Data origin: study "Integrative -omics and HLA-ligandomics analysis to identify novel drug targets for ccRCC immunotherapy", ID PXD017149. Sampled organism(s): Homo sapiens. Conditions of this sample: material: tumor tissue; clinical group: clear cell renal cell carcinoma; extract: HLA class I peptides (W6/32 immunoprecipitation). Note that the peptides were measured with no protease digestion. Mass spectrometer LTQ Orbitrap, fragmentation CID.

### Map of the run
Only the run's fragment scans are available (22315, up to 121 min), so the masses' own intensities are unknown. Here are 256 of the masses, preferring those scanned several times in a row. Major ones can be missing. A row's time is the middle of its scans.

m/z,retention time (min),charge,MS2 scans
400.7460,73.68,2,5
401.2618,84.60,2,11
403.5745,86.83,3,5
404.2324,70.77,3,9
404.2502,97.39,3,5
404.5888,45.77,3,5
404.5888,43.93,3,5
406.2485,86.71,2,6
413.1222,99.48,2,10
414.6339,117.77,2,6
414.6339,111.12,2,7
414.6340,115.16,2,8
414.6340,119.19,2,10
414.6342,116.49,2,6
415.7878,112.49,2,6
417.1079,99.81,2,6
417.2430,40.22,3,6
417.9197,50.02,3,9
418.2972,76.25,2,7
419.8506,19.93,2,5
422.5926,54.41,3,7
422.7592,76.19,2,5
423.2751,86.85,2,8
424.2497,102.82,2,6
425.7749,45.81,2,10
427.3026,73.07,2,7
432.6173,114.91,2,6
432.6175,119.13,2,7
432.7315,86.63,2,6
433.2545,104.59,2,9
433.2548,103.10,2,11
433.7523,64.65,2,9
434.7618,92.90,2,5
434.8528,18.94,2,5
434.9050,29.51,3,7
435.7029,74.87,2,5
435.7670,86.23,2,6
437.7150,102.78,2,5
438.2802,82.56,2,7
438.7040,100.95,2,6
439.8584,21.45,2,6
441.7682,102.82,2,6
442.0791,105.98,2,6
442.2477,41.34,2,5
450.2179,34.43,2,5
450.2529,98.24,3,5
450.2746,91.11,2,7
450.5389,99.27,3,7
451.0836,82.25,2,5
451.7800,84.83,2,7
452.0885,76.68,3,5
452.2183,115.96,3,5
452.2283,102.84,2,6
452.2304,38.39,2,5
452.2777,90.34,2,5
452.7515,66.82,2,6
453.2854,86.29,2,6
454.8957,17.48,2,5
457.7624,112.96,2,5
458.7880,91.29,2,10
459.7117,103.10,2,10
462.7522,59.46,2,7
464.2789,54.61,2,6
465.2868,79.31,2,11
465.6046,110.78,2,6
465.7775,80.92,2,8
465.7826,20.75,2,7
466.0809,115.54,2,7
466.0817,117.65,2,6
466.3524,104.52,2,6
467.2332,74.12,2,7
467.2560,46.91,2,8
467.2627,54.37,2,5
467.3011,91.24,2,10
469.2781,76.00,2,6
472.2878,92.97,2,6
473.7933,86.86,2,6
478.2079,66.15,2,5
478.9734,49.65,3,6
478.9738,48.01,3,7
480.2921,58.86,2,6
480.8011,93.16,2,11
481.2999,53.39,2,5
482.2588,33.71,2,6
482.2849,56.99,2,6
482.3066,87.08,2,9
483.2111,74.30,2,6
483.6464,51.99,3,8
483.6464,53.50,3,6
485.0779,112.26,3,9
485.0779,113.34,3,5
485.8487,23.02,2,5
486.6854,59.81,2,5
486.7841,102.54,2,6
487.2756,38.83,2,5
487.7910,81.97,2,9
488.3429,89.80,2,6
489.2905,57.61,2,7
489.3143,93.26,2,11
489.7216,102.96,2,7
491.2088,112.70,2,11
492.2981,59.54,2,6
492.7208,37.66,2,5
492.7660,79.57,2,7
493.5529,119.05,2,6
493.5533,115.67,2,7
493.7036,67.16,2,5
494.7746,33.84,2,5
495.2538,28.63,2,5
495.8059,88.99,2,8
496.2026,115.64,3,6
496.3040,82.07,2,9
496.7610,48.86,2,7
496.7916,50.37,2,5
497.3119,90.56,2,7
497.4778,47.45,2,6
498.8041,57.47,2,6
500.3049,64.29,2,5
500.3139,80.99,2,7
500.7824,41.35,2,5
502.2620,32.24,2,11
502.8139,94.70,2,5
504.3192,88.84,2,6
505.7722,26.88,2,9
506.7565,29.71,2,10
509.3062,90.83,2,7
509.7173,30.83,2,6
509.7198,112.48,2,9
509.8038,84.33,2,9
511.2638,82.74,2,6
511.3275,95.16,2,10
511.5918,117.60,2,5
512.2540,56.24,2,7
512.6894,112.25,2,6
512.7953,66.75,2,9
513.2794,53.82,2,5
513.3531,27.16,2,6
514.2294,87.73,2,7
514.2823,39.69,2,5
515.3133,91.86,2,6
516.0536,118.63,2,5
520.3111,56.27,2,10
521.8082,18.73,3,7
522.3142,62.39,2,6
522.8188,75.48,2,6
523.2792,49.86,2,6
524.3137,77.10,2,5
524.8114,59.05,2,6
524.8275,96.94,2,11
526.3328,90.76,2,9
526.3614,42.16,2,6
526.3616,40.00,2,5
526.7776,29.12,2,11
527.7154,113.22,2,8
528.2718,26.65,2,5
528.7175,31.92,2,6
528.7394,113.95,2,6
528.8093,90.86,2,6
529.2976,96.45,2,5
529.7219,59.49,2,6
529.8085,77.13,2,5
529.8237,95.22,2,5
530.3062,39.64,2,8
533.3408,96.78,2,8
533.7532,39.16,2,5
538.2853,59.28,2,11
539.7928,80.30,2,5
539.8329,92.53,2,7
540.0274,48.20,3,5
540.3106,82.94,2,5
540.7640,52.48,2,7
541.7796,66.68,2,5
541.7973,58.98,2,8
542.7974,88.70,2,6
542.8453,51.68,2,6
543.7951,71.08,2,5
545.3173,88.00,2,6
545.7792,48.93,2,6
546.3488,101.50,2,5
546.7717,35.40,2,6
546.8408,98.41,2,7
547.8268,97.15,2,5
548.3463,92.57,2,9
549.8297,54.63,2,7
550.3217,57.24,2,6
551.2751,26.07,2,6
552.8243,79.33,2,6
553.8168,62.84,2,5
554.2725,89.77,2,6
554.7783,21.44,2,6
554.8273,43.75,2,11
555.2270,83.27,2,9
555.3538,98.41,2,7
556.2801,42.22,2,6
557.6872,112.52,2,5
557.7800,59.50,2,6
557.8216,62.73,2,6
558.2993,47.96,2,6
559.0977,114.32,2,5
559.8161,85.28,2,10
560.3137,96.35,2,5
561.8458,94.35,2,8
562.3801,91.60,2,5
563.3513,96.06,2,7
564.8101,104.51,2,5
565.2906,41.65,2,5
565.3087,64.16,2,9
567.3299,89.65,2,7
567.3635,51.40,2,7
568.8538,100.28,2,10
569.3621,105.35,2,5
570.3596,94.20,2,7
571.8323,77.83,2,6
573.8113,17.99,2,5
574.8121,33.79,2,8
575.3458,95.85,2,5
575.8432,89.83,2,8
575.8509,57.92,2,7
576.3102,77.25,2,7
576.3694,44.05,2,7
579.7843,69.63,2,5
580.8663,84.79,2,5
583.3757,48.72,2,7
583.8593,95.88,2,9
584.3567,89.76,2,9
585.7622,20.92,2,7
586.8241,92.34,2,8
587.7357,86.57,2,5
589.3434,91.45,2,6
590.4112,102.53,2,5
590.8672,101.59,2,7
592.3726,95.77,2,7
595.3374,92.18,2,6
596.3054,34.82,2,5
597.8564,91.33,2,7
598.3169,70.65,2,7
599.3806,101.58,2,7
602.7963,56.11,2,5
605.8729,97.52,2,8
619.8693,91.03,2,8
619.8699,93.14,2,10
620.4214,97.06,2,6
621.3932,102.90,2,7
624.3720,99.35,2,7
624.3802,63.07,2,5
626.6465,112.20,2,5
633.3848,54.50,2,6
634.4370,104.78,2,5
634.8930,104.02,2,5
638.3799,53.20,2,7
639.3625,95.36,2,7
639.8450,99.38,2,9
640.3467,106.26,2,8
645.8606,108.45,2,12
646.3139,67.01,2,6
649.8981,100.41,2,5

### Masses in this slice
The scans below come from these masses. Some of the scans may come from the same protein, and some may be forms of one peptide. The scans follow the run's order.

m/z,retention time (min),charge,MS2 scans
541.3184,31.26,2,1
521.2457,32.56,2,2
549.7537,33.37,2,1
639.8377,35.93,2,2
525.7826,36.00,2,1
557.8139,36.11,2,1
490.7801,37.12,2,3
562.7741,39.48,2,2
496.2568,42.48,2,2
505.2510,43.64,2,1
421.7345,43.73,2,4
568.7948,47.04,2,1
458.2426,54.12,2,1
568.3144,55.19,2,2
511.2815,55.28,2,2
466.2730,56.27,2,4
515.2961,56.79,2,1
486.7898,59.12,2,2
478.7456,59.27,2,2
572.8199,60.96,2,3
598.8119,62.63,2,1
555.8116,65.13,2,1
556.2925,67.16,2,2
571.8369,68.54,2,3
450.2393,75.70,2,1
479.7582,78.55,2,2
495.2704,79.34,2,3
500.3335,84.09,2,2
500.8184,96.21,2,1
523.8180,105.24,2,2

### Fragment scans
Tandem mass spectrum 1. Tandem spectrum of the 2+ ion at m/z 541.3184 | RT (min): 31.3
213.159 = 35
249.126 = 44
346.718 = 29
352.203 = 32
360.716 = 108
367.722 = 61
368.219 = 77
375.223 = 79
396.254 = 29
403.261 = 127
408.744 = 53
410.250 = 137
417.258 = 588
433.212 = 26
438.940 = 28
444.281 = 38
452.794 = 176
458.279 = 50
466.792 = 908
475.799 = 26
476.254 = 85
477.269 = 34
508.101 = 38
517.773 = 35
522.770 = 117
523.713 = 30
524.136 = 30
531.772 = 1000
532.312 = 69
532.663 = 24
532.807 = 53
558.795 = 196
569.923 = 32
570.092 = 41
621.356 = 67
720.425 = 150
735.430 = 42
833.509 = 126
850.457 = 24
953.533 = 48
Annotated peaks: 249.126 y2, 953.533 y8, 477.269 y8(2+), 621.356 b5, 720.425 b6, 360.716 b6(2+), 833.509 b7, 417.258 b7(2+), 466.792 b8(2+), 352.203 b6-NH3(2+), 408.744 b7-NH3(2+), 458.279 b8-NH3(2+), 532.312 prec-H2O(2+), 532.807 prec-NH3(2+), 213.159 int(VI)
Sequence: KQRAHVIVM
Estimated probability: 0.99

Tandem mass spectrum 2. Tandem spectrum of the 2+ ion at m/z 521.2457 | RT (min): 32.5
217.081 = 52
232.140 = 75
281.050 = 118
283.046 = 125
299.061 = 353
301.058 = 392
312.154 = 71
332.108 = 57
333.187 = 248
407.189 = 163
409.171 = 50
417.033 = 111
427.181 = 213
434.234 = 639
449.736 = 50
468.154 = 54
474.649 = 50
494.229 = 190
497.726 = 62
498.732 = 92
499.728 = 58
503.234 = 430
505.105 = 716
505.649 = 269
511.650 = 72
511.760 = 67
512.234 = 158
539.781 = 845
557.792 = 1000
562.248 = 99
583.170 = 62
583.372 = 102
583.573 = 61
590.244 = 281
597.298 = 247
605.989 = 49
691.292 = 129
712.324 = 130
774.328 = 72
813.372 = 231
Annotated peaks: 232.140 y2, 333.187 y3, 434.234 y4, 597.298 y5, 712.324 y6, 813.372 y7, 407.189 y7(2+), 312.154 b3-H2O, 427.181 b4-H2O, 590.244 b5-H2O, 691.292 b6-H2O, 512.234 prec-H2O(2+)
Sequence: EVTDYTTGR
Estimated probability: 0.99

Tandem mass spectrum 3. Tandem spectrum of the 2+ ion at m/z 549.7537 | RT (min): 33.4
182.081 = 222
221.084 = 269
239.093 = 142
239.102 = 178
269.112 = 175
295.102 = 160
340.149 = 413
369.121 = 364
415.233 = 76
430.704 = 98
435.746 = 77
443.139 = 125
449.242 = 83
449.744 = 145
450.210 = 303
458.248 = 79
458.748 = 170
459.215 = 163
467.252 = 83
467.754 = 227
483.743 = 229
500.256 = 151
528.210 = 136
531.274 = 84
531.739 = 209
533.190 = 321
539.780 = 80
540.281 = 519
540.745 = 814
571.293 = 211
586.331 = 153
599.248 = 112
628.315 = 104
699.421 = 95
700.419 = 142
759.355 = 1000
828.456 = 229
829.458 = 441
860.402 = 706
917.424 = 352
Annotated peaks: 182.081 y1, 239.102 y2, 340.149 y3, 528.210 y5, 599.248 y6, 500.256 b5, 571.293 b6, 628.315 b7, 759.355 b8, 860.402 b9, 430.704 b9(2+), 917.424 b10, 459.215 b10(2+), 450.210 b10-H2O(2+), 540.745 prec-H2O(2+)
Sequence: RGASQAGMTGY
Estimated probability: 0.99

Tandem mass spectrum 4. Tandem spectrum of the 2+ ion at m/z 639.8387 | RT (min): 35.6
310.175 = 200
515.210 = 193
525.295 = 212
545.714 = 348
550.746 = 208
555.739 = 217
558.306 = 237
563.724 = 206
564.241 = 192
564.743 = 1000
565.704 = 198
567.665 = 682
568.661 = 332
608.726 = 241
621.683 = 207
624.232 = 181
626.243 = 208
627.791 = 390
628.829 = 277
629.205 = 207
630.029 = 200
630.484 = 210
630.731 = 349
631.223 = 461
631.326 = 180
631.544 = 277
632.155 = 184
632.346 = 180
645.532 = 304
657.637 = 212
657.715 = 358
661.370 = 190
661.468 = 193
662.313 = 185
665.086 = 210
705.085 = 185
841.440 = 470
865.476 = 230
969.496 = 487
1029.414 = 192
Annotated peaks: 310.175 y2, 865.476 y7, 841.440 b8, 969.496 b9, 631.326 prec-NH3(2+)
Sequence: GQIDKEAVQKY
Estimated probability: 0.90

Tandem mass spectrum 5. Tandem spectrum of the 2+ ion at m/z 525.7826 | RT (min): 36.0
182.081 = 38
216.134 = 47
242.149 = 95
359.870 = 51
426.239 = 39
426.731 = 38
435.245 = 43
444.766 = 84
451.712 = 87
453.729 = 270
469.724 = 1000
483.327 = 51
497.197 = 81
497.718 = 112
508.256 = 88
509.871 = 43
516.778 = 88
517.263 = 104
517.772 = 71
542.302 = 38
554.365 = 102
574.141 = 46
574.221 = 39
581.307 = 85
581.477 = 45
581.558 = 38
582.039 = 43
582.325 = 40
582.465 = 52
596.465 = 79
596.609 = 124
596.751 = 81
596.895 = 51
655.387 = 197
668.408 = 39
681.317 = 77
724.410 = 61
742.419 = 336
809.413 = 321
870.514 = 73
Annotated peaks: 182.081 y1, 497.197 y4, 681.317 y6, 809.413 y7, 242.149 b2, 483.327 b4, 554.365 b5, 668.408 b6, 435.245 b8(2+), 426.239 b8-H2O(2+), 426.731 b8-NH3(2+), 516.778 prec-H2O(2+), 517.263 prec-NH3(2+)
Sequence: IQKIANNSY
Estimated probability: 0.99

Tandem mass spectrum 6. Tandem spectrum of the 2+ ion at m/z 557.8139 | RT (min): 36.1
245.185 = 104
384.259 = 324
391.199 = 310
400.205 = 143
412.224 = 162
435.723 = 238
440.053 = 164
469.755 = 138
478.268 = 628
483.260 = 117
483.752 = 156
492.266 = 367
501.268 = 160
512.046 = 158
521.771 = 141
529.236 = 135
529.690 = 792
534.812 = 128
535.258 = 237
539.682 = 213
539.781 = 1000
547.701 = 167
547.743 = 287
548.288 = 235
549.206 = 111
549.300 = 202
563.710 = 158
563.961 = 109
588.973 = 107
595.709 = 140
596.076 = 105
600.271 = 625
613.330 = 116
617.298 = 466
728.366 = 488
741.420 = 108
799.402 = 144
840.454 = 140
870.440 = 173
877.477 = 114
Annotated peaks: 245.185 y2, 529.236 b4, 600.271 b5, 728.366 b6, 799.402 b7, 400.205 b7(2+), 870.440 b8, 435.723 b8(2+), 492.266 b9(2+), 391.199 b7-H2O(2+), 483.260 b9-H2O(2+), 483.752 b9-NH3(2+), 549.300 prec-NH3(2+), 384.259 int(KAAL)
Sequence: REENAKAALL
Estimated probability: 0.99

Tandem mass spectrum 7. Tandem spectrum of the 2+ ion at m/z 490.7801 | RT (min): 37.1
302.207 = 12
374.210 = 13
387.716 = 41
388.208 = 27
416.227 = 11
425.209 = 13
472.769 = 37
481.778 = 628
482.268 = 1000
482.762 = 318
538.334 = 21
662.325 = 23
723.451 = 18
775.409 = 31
Annotated peaks: 302.207 y3, 538.334 y5, 723.451 y7, 425.209 b4-H2O, 662.325 b6-NH3, 775.409 b7-NH3, 387.716 b7-H2O(2+), 388.208 b7-NH3(2+), 416.227 b8-H2O(2+), 481.778 prec-H2O(2+), 482.268 prec-NH3(2+)
Sequence: QEGKHVIGL
Estimated probability: 0.90

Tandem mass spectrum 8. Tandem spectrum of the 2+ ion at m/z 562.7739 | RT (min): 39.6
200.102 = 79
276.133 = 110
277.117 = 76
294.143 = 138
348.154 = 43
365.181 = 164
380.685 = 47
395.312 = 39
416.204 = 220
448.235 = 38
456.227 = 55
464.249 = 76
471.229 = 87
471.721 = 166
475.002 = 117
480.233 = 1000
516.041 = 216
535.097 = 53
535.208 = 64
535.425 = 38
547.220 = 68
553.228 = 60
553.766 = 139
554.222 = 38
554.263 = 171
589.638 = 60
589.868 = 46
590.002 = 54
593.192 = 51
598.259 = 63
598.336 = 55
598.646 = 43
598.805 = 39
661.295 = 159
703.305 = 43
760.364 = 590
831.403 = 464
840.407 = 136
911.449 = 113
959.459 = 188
Annotated peaks: 294.143 y2, 365.181 y3, 464.249 y4, 661.295 b5, 760.364 b6, 380.685 b6(2+), 831.403 b7, 416.204 b7(2+), 959.459 b8, 480.233 b8(2+), 276.133 y2-H2O, 277.117 y2-NH3, 348.154 y3-NH3, 471.229 b8-H2O(2+), 471.721 b8-NH3(2+), 553.766 prec-H2O(2+), 554.263 prec-NH3(2+), 200.102 int(AQ)
Sequence: KQM(ox)EQVAQF
Estimated probability: 0.99

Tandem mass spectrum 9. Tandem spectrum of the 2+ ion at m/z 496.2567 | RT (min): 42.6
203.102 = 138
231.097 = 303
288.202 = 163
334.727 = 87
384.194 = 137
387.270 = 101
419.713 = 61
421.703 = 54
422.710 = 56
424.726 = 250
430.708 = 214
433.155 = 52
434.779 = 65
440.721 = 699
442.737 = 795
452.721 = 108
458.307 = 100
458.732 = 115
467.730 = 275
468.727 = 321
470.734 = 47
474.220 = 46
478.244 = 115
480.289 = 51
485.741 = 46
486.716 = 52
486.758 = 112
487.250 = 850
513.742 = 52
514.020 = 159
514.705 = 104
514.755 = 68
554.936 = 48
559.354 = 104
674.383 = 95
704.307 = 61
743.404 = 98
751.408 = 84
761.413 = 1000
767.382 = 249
Annotated peaks: 288.202 y2, 387.270 y3, 458.307 y4, 559.354 y5, 674.383 y6, 761.413 y7, 231.097 b2, 433.155 b4, 704.307 b7, 430.708 b8(2+), 743.404 y7-H2O, 421.703 b8-H2O(2+), 203.102 a2, 487.250 prec-H2O(2+)
Sequence: TESDTAVRL
Estimated probability: 0.99

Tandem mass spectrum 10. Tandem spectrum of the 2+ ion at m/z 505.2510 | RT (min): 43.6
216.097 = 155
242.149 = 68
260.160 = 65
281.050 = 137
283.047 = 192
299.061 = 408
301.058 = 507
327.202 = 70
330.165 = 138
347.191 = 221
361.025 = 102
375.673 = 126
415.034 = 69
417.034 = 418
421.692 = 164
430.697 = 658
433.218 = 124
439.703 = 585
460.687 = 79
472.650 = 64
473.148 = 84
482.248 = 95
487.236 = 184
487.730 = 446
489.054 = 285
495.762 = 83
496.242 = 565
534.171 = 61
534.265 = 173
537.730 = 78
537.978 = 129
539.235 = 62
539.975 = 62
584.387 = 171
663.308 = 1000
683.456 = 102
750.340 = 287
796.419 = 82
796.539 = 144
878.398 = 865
Annotated peaks: 260.160 y2, 347.191 y3, 433.218 b3, 534.265 b4, 663.308 b5, 750.340 b6, 375.673 b6(2+), 878.398 b7, 439.703 b7(2+), 242.149 y2-H2O, 330.165 y3-NH3, 430.697 b7-H2O(2+), 496.242 prec-H2O(2+), 216.097 int(SQ)
Sequence: REFTESQL
Estimated probability: 0.99

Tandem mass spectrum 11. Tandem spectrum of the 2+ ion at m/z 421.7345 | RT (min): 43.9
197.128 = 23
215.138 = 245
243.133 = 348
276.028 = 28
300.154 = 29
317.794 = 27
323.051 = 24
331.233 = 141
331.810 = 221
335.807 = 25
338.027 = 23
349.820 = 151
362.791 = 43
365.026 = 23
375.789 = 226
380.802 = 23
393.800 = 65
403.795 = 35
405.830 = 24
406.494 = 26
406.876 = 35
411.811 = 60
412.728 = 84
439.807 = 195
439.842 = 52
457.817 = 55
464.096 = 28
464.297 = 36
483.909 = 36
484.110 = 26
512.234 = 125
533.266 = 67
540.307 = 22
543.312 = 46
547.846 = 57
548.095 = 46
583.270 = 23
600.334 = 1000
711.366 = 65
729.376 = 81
Annotated peaks: 331.233 y3, 543.312 y5, 600.334 y6, 729.376 y7, 243.133 b2, 300.154 b3, 512.234 b5, 583.270 b6, 711.366 b7, 215.138 a2, 412.728 prec-H2O(2+)
Sequence: IEGPDAKL
Estimated probability: 0.95

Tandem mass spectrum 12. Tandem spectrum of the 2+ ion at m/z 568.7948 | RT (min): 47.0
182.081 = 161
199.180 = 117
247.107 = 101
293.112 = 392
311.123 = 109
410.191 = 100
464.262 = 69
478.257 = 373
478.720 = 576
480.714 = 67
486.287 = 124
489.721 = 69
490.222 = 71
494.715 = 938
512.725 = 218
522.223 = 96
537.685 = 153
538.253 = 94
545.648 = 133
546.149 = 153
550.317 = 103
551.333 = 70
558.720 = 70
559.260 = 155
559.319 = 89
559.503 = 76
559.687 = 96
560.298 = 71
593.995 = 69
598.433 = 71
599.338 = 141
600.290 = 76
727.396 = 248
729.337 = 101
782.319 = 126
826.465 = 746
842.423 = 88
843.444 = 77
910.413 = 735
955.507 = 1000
Annotated peaks: 182.081 y1, 311.123 y2, 410.191 y3, 538.253 y4, 782.319 y6, 910.413 y7, 599.338 b5, 727.396 b6, 826.465 b7, 955.507 b8, 478.257 b8(2+), 293.112 y2-H2O, 199.180 a2
Sequence: LIKEDQVEY
Estimated probability: 0.99

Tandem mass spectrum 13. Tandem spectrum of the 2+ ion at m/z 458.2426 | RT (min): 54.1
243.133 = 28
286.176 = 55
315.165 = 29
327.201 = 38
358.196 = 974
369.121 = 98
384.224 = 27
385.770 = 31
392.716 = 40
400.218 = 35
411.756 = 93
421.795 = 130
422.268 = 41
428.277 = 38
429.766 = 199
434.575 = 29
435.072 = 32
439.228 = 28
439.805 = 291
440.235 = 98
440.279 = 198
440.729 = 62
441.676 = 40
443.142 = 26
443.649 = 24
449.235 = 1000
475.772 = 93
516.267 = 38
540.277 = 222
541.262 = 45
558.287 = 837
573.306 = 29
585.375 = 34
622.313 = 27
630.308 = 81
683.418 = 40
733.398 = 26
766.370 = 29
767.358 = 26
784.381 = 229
Annotated peaks: 358.196 y3, 516.267 y5, 630.308 y6, 286.176 b3, 400.218 b4, 558.287 b6, 784.381 b8, 243.133 y2-H2O, 439.228 b5-H2O, 540.277 b6-H2O, 541.262 b6-NH3, 766.370 b8-H2O, 767.358 b8-NH3, 449.235 prec-H2O(2+)
Sequence: IATNGTPEL
Estimated probability: 0.98

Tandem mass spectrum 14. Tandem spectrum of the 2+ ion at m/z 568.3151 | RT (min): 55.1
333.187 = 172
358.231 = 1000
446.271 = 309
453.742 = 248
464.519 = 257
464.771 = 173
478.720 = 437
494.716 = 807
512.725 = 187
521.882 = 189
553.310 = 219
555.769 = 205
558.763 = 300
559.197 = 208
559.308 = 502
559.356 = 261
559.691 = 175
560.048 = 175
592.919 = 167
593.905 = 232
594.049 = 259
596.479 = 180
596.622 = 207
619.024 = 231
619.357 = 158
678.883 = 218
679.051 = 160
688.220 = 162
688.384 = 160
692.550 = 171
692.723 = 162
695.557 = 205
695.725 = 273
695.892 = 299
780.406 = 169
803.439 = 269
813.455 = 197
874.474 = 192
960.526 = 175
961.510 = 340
Annotated peaks: 333.187 y3, 446.271 y4, 559.356 y5, 358.231 y6(2+), 803.439 b7, 874.474 b8, 961.510 b9, 813.455 y7-NH3, 960.526 y8-NH3, 559.308 prec-H2O(2+)
Sequence: SAFDRILASR
Estimated probability: 0.99

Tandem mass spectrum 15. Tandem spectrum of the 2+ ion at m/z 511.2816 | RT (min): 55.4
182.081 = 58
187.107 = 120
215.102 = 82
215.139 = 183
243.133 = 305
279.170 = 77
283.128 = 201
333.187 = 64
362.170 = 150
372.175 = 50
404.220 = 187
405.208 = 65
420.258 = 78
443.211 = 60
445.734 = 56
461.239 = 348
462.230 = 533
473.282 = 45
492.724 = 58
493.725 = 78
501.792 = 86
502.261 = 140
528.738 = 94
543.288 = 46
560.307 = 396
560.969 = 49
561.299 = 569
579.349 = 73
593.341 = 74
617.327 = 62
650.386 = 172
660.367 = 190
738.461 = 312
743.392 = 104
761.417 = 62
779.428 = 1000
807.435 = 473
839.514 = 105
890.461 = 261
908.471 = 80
Annotated peaks: 279.170 y2, 579.349 y5, 650.386 y6, 779.428 y7, 908.471 y8, 243.133 b2, 372.175 b3, 443.211 b4, 743.392 b7, 890.461 b8, 445.734 b8(2+), 761.417 y7-H2O, 215.139 a2
Sequence: IEEAKTAFL
Estimated probability: 0.99

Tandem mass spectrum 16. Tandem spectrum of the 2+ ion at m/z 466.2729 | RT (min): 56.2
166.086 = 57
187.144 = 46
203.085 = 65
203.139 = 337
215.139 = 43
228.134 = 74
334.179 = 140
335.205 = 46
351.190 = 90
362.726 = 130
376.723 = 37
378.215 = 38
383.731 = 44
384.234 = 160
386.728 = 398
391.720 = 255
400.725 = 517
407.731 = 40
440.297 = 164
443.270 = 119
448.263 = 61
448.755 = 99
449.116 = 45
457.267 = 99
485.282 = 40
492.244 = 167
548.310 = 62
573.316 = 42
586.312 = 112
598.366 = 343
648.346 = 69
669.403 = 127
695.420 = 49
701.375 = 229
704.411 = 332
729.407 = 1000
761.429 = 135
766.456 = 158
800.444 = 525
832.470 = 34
Annotated peaks: 203.139 y2, 334.179 y3, 548.310 y5, 704.411 y6, 832.470 y7, 228.134 b2, 384.234 b3, 485.282 b4, 598.366 b5, 729.407 b6, 800.444 b7, 400.725 b7(2+), 407.731 y7-H2O(2+), 391.720 b7-H2O(2+), 457.267 prec-H2O(2+), 187.144 int(TL-CO), 203.085 int(MA), 215.139 int(TL)
Sequence: VQRTLMAL
Estimated probability: 0.99

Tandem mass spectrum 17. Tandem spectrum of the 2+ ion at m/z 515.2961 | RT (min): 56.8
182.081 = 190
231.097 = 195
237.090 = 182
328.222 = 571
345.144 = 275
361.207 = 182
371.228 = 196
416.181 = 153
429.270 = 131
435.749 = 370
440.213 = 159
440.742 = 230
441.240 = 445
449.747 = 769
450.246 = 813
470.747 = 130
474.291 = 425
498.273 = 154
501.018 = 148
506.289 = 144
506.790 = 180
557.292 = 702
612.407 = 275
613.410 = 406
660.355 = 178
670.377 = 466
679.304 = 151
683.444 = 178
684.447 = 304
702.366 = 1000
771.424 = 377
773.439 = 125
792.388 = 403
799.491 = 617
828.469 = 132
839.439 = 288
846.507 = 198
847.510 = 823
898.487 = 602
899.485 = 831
Annotated peaks: 328.222 y3, 429.270 y4, 799.491 y7, 231.097 b2, 702.366 b6, 898.487 b8, 449.747 b8(2+), 440.742 b8-H2O(2+), 506.289 prec-H2O(2+), 450.246 b8(2+) 13C, 506.790 prec-H2O(2+) 13C
Sequence: TEEKLTPVL
Estimated probability: 0.99
Another precursor seems to contribute: KEIGELTQL [z=2] - 361.207 y3, 371.228 b3, 474.291 y4, 557.292 b5, 660.355 y6, 670.377 b6, 771.424 b7, 773.439 y7, 899.485 b8

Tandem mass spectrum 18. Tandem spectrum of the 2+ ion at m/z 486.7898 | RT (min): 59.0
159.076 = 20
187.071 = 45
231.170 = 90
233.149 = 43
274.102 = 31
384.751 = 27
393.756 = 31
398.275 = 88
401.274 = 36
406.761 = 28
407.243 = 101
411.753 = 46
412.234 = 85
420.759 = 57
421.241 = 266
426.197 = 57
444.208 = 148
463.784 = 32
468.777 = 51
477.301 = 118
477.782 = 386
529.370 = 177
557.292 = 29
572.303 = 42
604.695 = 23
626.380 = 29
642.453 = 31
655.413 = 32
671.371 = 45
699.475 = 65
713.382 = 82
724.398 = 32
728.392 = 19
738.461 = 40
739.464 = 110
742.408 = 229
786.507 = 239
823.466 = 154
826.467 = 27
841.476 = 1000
Annotated peaks: 231.170 y2, 401.274 y4, 529.370 y5, 642.453 y6, 699.475 y7, 786.507 y8, 393.756 y8(2+), 187.071 b2, 274.102 b3, 444.208 b5, 572.303 b6, 671.371 b7, 742.408 b8, 841.476 b9, 421.241 b9(2+), 384.751 y8-H2O(2+), 426.197 b5-H2O, 724.398 b8-H2O, 823.466 b9-H2O, 412.234 b9-H2O(2+), 159.076 a2, 477.782 prec-H2O(2+), 398.275 int(GIKV)
Sequence: GESGIKVAVL
Estimated probability: 0.99

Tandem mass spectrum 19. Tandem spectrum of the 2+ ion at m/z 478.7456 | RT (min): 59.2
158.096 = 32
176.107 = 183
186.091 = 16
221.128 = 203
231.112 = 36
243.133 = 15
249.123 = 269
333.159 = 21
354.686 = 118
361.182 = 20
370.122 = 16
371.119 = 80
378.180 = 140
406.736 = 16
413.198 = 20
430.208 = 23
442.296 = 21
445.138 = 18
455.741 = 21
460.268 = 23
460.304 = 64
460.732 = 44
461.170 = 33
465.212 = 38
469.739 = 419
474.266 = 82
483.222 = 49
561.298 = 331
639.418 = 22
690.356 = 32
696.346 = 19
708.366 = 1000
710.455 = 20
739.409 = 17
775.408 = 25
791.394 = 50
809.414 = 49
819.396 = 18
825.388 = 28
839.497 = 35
Annotated peaks: 474.266 y4, 561.298 y5, 708.366 y6, 354.686 y6(2+), 809.414 y7, 249.123 b2, 483.222 b4, 696.346 b6, 825.388 b7, 413.198 b7(2+), 243.133 y2-H2O, 690.356 y6-H2O, 231.112 b2-H2O, 378.180 b3-H2O, 465.212 b4-H2O, 221.128 a2, 469.739 prec-H2O(2+)
Sequence: FTFSGREL
Estimated probability: 0.99

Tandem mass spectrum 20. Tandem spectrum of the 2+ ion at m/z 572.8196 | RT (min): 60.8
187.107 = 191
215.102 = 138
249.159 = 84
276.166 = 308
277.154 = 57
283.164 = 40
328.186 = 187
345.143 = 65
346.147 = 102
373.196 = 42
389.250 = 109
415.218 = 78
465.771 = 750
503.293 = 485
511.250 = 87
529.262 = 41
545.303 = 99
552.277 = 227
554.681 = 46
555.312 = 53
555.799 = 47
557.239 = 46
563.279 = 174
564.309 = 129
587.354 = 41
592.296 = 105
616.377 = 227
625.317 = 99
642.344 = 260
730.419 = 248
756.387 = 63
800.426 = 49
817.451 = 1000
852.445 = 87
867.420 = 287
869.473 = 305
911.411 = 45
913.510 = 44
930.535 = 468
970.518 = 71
Annotated peaks: 276.166 y2, 389.250 y3, 503.293 y4, 616.377 y5, 730.419 y6, 817.451 y7, 930.535 y8, 465.771 y8(2+), 215.102 b2, 328.186 b3, 415.218 b4, 529.262 b5, 642.344 b6, 756.387 b7, 869.473 b8, 970.518 b9, 800.426 y7-NH3, 913.510 y8-NH3, 511.250 b5-H2O, 625.317 b6-NH3, 852.445 b8-NH3, 187.107 a2, 564.309 prec-NH3(2+)
Sequence: DVISNINITR
Estimated probability: 0.99

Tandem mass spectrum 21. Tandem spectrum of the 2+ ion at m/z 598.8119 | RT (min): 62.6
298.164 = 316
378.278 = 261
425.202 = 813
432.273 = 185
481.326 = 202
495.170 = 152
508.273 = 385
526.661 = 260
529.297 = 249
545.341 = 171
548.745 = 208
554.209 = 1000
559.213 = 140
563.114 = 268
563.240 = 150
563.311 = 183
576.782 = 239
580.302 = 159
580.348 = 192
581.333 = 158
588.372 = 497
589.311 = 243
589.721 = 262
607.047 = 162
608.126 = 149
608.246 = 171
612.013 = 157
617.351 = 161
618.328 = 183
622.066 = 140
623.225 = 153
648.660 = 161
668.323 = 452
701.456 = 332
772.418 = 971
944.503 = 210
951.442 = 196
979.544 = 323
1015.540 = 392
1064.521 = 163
Annotated peaks: 425.202 y4, 668.323 y7, 529.297 b5, 772.418 b8, 944.503 b10, 1015.540 b11
Sequence: IQSSISGVTAAY
Estimated probability: 0.90

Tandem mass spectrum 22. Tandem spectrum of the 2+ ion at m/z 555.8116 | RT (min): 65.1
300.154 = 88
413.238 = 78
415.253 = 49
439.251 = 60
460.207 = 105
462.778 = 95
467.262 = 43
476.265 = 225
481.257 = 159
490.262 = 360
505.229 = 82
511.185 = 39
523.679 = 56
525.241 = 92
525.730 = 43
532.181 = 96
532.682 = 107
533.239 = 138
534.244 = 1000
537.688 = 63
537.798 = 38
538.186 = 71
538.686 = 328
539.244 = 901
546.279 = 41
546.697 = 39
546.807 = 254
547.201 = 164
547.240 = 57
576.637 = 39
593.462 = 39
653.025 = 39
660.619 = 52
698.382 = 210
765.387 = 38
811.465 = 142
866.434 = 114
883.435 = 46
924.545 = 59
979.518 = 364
Annotated peaks: 698.382 y6, 811.465 y7, 924.545 y8, 462.778 y8(2+), 300.154 b3, 413.238 b4, 765.387 b7, 866.434 b8, 979.518 b9, 490.262 b9(2+), 481.257 b9-H2O(2+), 546.807 prec-H2O(2+)
Sequence: GEIINTHTLL
Estimated probability: 0.99

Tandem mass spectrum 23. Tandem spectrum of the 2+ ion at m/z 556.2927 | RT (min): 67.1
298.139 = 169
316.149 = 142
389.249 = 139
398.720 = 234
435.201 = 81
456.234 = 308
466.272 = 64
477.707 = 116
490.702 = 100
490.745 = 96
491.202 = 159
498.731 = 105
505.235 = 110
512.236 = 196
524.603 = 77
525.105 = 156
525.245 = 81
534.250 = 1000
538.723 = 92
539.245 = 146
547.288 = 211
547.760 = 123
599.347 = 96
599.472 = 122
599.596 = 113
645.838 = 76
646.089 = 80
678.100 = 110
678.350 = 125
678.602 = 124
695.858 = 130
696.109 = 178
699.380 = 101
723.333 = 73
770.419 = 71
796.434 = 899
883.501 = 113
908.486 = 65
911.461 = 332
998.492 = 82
Annotated peaks: 389.249 y3, 699.380 y5, 796.434 y6, 398.720 y6(2+), 911.461 y7, 456.234 y7(2+), 998.492 y8, 316.149 b3, 723.333 b6, 490.745 b8(2+), 298.139 b3-H2O, 547.288 prec-H2O(2+)
Sequence: LSDPFYRTL
Estimated probability: 0.99

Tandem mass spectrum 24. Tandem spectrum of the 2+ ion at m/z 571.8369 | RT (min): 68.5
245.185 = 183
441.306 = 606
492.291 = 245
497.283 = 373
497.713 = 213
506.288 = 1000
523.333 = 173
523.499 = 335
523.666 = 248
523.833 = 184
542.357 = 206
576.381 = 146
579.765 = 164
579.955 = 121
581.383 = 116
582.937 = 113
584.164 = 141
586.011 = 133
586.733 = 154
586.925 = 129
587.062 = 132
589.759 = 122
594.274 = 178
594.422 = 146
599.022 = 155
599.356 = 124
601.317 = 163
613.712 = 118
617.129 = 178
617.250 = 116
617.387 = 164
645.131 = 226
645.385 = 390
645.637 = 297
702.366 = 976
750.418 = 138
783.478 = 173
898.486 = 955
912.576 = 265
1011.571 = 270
Against scan 17, the neutral mass is about 113.08 Da heavier. Recurring here: scan 17's b6 and b8. Moved by the same mass, divided by the ion's charge: scan 17's b8(2+) to 506.288 (b9(2+) here), y3 to 441.306 (y4 here), y4 to 542.357 (y5 here), y7 to 912.576 (y8 here).
Annotated peaks: 245.185 y2, 441.306 y4, 542.357 y5, 912.576 y8, 601.317 b5, 702.366 b6, 898.486 b8, 1011.571 b9, 506.288 b9(2+), 497.283 b9-H2O(2+)
Sequence: TEEKLTPVLL
Estimated probability: 0.99

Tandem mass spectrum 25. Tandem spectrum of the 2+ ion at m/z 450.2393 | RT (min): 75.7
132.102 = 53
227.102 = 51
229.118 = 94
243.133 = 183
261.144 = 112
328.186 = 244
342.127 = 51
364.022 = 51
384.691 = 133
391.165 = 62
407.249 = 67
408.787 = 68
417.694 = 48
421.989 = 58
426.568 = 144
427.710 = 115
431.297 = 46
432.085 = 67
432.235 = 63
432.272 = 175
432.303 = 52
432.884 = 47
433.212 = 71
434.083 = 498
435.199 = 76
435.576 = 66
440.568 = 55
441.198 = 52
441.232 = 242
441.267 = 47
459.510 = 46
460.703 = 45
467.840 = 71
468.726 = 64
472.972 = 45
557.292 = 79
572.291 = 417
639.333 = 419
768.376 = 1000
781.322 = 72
Annotated peaks: 132.102 y1, 261.144 y2, 572.291 y5, 229.118 b2, 328.186 b3, 639.333 b6, 768.376 b7, 243.133 y2-H2O, 441.232 prec-H2O(2+), 441.198 int(EVPD)
Sequence: VEVPDVEL
Estimated probability: 0.99

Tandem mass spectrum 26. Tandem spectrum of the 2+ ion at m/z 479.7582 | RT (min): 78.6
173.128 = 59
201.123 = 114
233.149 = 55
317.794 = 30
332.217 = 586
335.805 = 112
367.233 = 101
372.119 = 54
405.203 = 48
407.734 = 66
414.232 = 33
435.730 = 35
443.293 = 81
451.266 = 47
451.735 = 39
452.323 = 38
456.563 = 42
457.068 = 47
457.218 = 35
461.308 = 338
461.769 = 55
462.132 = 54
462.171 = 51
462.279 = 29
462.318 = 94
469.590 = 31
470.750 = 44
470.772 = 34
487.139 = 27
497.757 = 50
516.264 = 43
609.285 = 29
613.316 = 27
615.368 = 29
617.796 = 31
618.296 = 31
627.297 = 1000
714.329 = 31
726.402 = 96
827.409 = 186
Annotated peaks: 332.217 y3, 627.297 b6, 714.329 b7, 827.409 b8, 609.285 b6-H2O, 470.750 prec-H2O(2+), 173.128 int(IS-CO), 201.123 int(IS)
Sequence: AEDPTISLL
Estimated probability: 0.55
Competing matches: SLEAPESIL, probability 0.30
More than one sequence is compatible with the scan.

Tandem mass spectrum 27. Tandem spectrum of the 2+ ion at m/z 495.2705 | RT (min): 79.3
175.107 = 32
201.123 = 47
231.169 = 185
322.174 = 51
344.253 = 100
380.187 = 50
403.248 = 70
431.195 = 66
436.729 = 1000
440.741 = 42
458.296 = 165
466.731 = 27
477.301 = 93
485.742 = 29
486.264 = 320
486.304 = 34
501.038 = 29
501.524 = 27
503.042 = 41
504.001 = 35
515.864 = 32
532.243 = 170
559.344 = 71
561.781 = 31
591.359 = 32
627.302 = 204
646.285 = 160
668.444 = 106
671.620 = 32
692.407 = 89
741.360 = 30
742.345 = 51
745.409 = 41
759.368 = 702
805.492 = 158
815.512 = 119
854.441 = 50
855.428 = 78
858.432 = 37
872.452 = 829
Annotated peaks: 231.169 y2, 344.253 y3, 458.296 y4, 559.344 y5, 745.409 y7, 431.195 b4, 532.243 b5, 646.285 b6, 759.368 b7, 872.452 b8, 858.432 y8-H2O, 741.360 b7-H2O, 742.345 b7-NH3, 854.441 b8-H2O, 855.428 b8-NH3, 486.264 prec-H2O(2+)
Sequence: IMDATNILV
Estimated probability: 0.99

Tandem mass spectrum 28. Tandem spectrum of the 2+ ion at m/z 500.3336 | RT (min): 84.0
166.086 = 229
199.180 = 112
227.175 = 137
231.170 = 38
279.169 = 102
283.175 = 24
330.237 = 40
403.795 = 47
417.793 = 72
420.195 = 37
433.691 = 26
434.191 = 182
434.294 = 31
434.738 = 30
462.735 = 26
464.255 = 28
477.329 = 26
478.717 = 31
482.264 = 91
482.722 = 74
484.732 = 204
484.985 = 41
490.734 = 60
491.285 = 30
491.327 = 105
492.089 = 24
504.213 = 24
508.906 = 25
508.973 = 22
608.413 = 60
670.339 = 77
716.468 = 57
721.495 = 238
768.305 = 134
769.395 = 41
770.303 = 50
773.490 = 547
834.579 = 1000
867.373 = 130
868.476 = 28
Annotated peaks: 166.086 y1, 279.169 y2, 716.468 y6, 773.490 y7, 227.175 b2, 608.413 b6, 721.495 b7, 834.579 b8, 417.793 b8(2+), 199.180 a2, 283.175 int(GPK)
Sequence: LLGPKVLLF
Estimated probability: 0.99

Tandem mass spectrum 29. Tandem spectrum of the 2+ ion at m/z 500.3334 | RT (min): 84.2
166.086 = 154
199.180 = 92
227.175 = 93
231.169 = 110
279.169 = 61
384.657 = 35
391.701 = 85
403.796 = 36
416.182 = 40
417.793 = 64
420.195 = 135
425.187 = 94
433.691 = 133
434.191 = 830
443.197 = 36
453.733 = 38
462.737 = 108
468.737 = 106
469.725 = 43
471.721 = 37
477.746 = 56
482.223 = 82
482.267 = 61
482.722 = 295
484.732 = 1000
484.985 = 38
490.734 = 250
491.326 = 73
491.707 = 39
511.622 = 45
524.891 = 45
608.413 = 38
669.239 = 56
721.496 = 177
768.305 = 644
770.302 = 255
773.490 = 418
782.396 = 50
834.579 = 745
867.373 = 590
The same precursor as scan 28 and at about the same time. Shared peaks include that scan's b2, b6, b7, b8, b8(2+), y1, y2 and y7.
Annotated peaks: 166.086 y1, 279.169 y2, 491.326 y4, 773.490 y7, 227.175 b2, 608.413 b6, 721.496 b7, 834.579 b8, 417.793 b8(2+), 199.180 a2
Sequence: LLGPKVLLF
Estimated probability: 0.99

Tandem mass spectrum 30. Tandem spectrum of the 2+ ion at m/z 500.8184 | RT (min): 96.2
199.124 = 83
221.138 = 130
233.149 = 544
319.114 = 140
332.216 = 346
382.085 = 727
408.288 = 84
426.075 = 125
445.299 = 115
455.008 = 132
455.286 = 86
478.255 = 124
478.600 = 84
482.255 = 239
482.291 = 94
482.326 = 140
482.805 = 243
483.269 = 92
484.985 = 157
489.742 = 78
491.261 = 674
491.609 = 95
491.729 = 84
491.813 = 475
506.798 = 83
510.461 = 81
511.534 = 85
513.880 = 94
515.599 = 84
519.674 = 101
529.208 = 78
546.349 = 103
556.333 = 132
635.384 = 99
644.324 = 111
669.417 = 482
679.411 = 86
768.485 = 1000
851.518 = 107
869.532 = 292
Annotated peaks: 233.149 y2, 332.216 y3, 445.299 y4, 546.349 y5, 455.286 b4, 556.333 b5, 669.417 b6, 768.485 b7, 869.532 b8, 851.518 b8-H2O, 491.813 prec-H2O(2+)
Sequence: VLIETLVTL
Estimated probability: 0.98

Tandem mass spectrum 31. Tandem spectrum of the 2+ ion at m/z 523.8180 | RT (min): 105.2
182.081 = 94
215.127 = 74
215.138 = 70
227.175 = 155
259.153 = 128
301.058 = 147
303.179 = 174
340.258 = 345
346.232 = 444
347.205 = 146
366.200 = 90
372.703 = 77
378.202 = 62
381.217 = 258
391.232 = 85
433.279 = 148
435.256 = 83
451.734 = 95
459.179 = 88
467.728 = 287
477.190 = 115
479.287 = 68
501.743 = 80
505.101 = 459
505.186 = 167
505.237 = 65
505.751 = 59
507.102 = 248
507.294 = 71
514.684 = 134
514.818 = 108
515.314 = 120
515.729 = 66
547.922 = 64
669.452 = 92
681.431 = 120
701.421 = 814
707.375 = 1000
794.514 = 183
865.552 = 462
Annotated peaks: 182.081 y1, 366.200 y3, 707.375 y6, 227.175 b2, 340.258 b3, 681.431 b6, 794.514 b7, 865.552 b8
Sequence: IIIPPFLAY
Estimated probability: 0.99

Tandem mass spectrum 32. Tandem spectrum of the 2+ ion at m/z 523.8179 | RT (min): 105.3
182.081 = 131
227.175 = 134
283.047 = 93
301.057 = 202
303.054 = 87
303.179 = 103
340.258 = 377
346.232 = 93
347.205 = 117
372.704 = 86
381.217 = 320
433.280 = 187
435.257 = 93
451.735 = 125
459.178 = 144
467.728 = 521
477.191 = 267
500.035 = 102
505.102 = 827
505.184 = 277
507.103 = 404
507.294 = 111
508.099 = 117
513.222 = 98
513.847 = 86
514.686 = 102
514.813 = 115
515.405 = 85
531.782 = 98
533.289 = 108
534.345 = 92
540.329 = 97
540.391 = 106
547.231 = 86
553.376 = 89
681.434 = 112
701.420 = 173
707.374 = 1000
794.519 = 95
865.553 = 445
Same precursor as scan 31 and at about the same time. Recurring here: that scan's b2, b3, b6, b7, b8, y1 and y6.
Annotated peaks: 182.081 y1, 707.374 y6, 227.175 b2, 340.258 b3, 681.434 b6, 794.519 b7, 865.553 b8, 514.813 prec-H2O(2+)
Sequence: IIIPPFLAY
Estimated probability: 0.99

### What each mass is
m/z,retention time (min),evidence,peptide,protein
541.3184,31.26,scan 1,KQRAHVIVM,VCP
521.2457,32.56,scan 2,EVTDYTTGR,ACSL4
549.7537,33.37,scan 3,RGASQAGMTGY,TAGLN (or a close relative)
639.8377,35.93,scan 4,GQIDKEAVQKY,PFKP
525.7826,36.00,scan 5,IQKIANNSY,SGK1
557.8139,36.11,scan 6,REENAKAALL,PNMA1
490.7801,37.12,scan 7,QEGKHVIGL,TAGLN
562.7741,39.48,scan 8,KQM(ox)EQVAQF,TAGLN
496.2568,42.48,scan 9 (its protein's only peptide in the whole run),TESDTAVRL,ROCK1 (rests on one peptide)
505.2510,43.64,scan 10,REFTESQL,TAGLN
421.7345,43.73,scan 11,IEGPDAKL,AHNAK
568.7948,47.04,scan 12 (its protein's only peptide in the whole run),LIKEDQVEY,DOCK11 (rests on one peptide)
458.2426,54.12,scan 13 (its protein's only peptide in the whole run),IATNGTPEL,PAK1 (or a close relative) (rests on one peptide)
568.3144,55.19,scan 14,SAFDRILASR,PFKP
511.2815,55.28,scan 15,IEEAKTAFL,HMOX1
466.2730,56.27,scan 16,VQRTLMAL,TAGLN (or a close relative)
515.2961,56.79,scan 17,TEEKLTPVL,DCTN2
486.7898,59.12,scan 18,GESGIKVAVL,WDR82
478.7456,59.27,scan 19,FTFSGREL,AHNAK
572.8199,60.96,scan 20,DVISNINITR,EIF2B5
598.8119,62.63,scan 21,IQSSISGVTAAY,IQGAP1
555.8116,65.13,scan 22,GEIINTHTLL,IQGAP1
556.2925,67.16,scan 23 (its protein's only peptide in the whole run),LSDPFYRTL,SBF2 (or a close relative) (rests on one peptide)
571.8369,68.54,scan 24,TEEKLTPVLL,DCTN2
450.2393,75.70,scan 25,VEVPDVEL,AHNAK
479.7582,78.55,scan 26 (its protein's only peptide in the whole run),AEDPTISLL (uncertain),"HSF1, if the peptide is right (rests on one peptide)"
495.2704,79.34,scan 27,IMDATNILV,STAT3
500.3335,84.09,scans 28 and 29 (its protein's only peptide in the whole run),LLGPKVLLF,MFAP5 (rests on one peptide)
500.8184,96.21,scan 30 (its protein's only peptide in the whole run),VLIETLVTL,AHCY (rests on one peptide)
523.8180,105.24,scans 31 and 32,IIIPPFLAY,FKBP10

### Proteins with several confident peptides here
- Scans 3, 7, 8, 10 and 16: 5 peptides of Transgelin (TAGLN, Q01995). These scans cover residues 89-97, 126-133, 161-177 and 183-193 of its 201 residues. 2 of the peptides could also come from a close relative.
- Scans 4 and 14: 2 peptides of ATP-dependent 6-phosphofructokinase, platelet type (PFKP, Q01813). These scans cover residues 152-162 and 315-324 of its 784 residues.
- Scans 11, 19 and 25: 3 peptides of Neuroblast differentiation-associated protein AHNAK (AHNAK, Q09666). These scans cover residues 1427-1434, 1891-1898 and 5666-5673 of its 5890 residues.
- Scans 17 and 24: 2 peptides of Dynactin subunit 2 (DCTN2, Q13561). These scans cover residues 129-138 of its 401 residues.
- Scans 21 and 22: 2 peptides of Ras GTPase-activating-like protein IQGAP1 (IQGAP1, P46940). These scans cover residues 725-736 and 1300-1309 of its 1657 residues.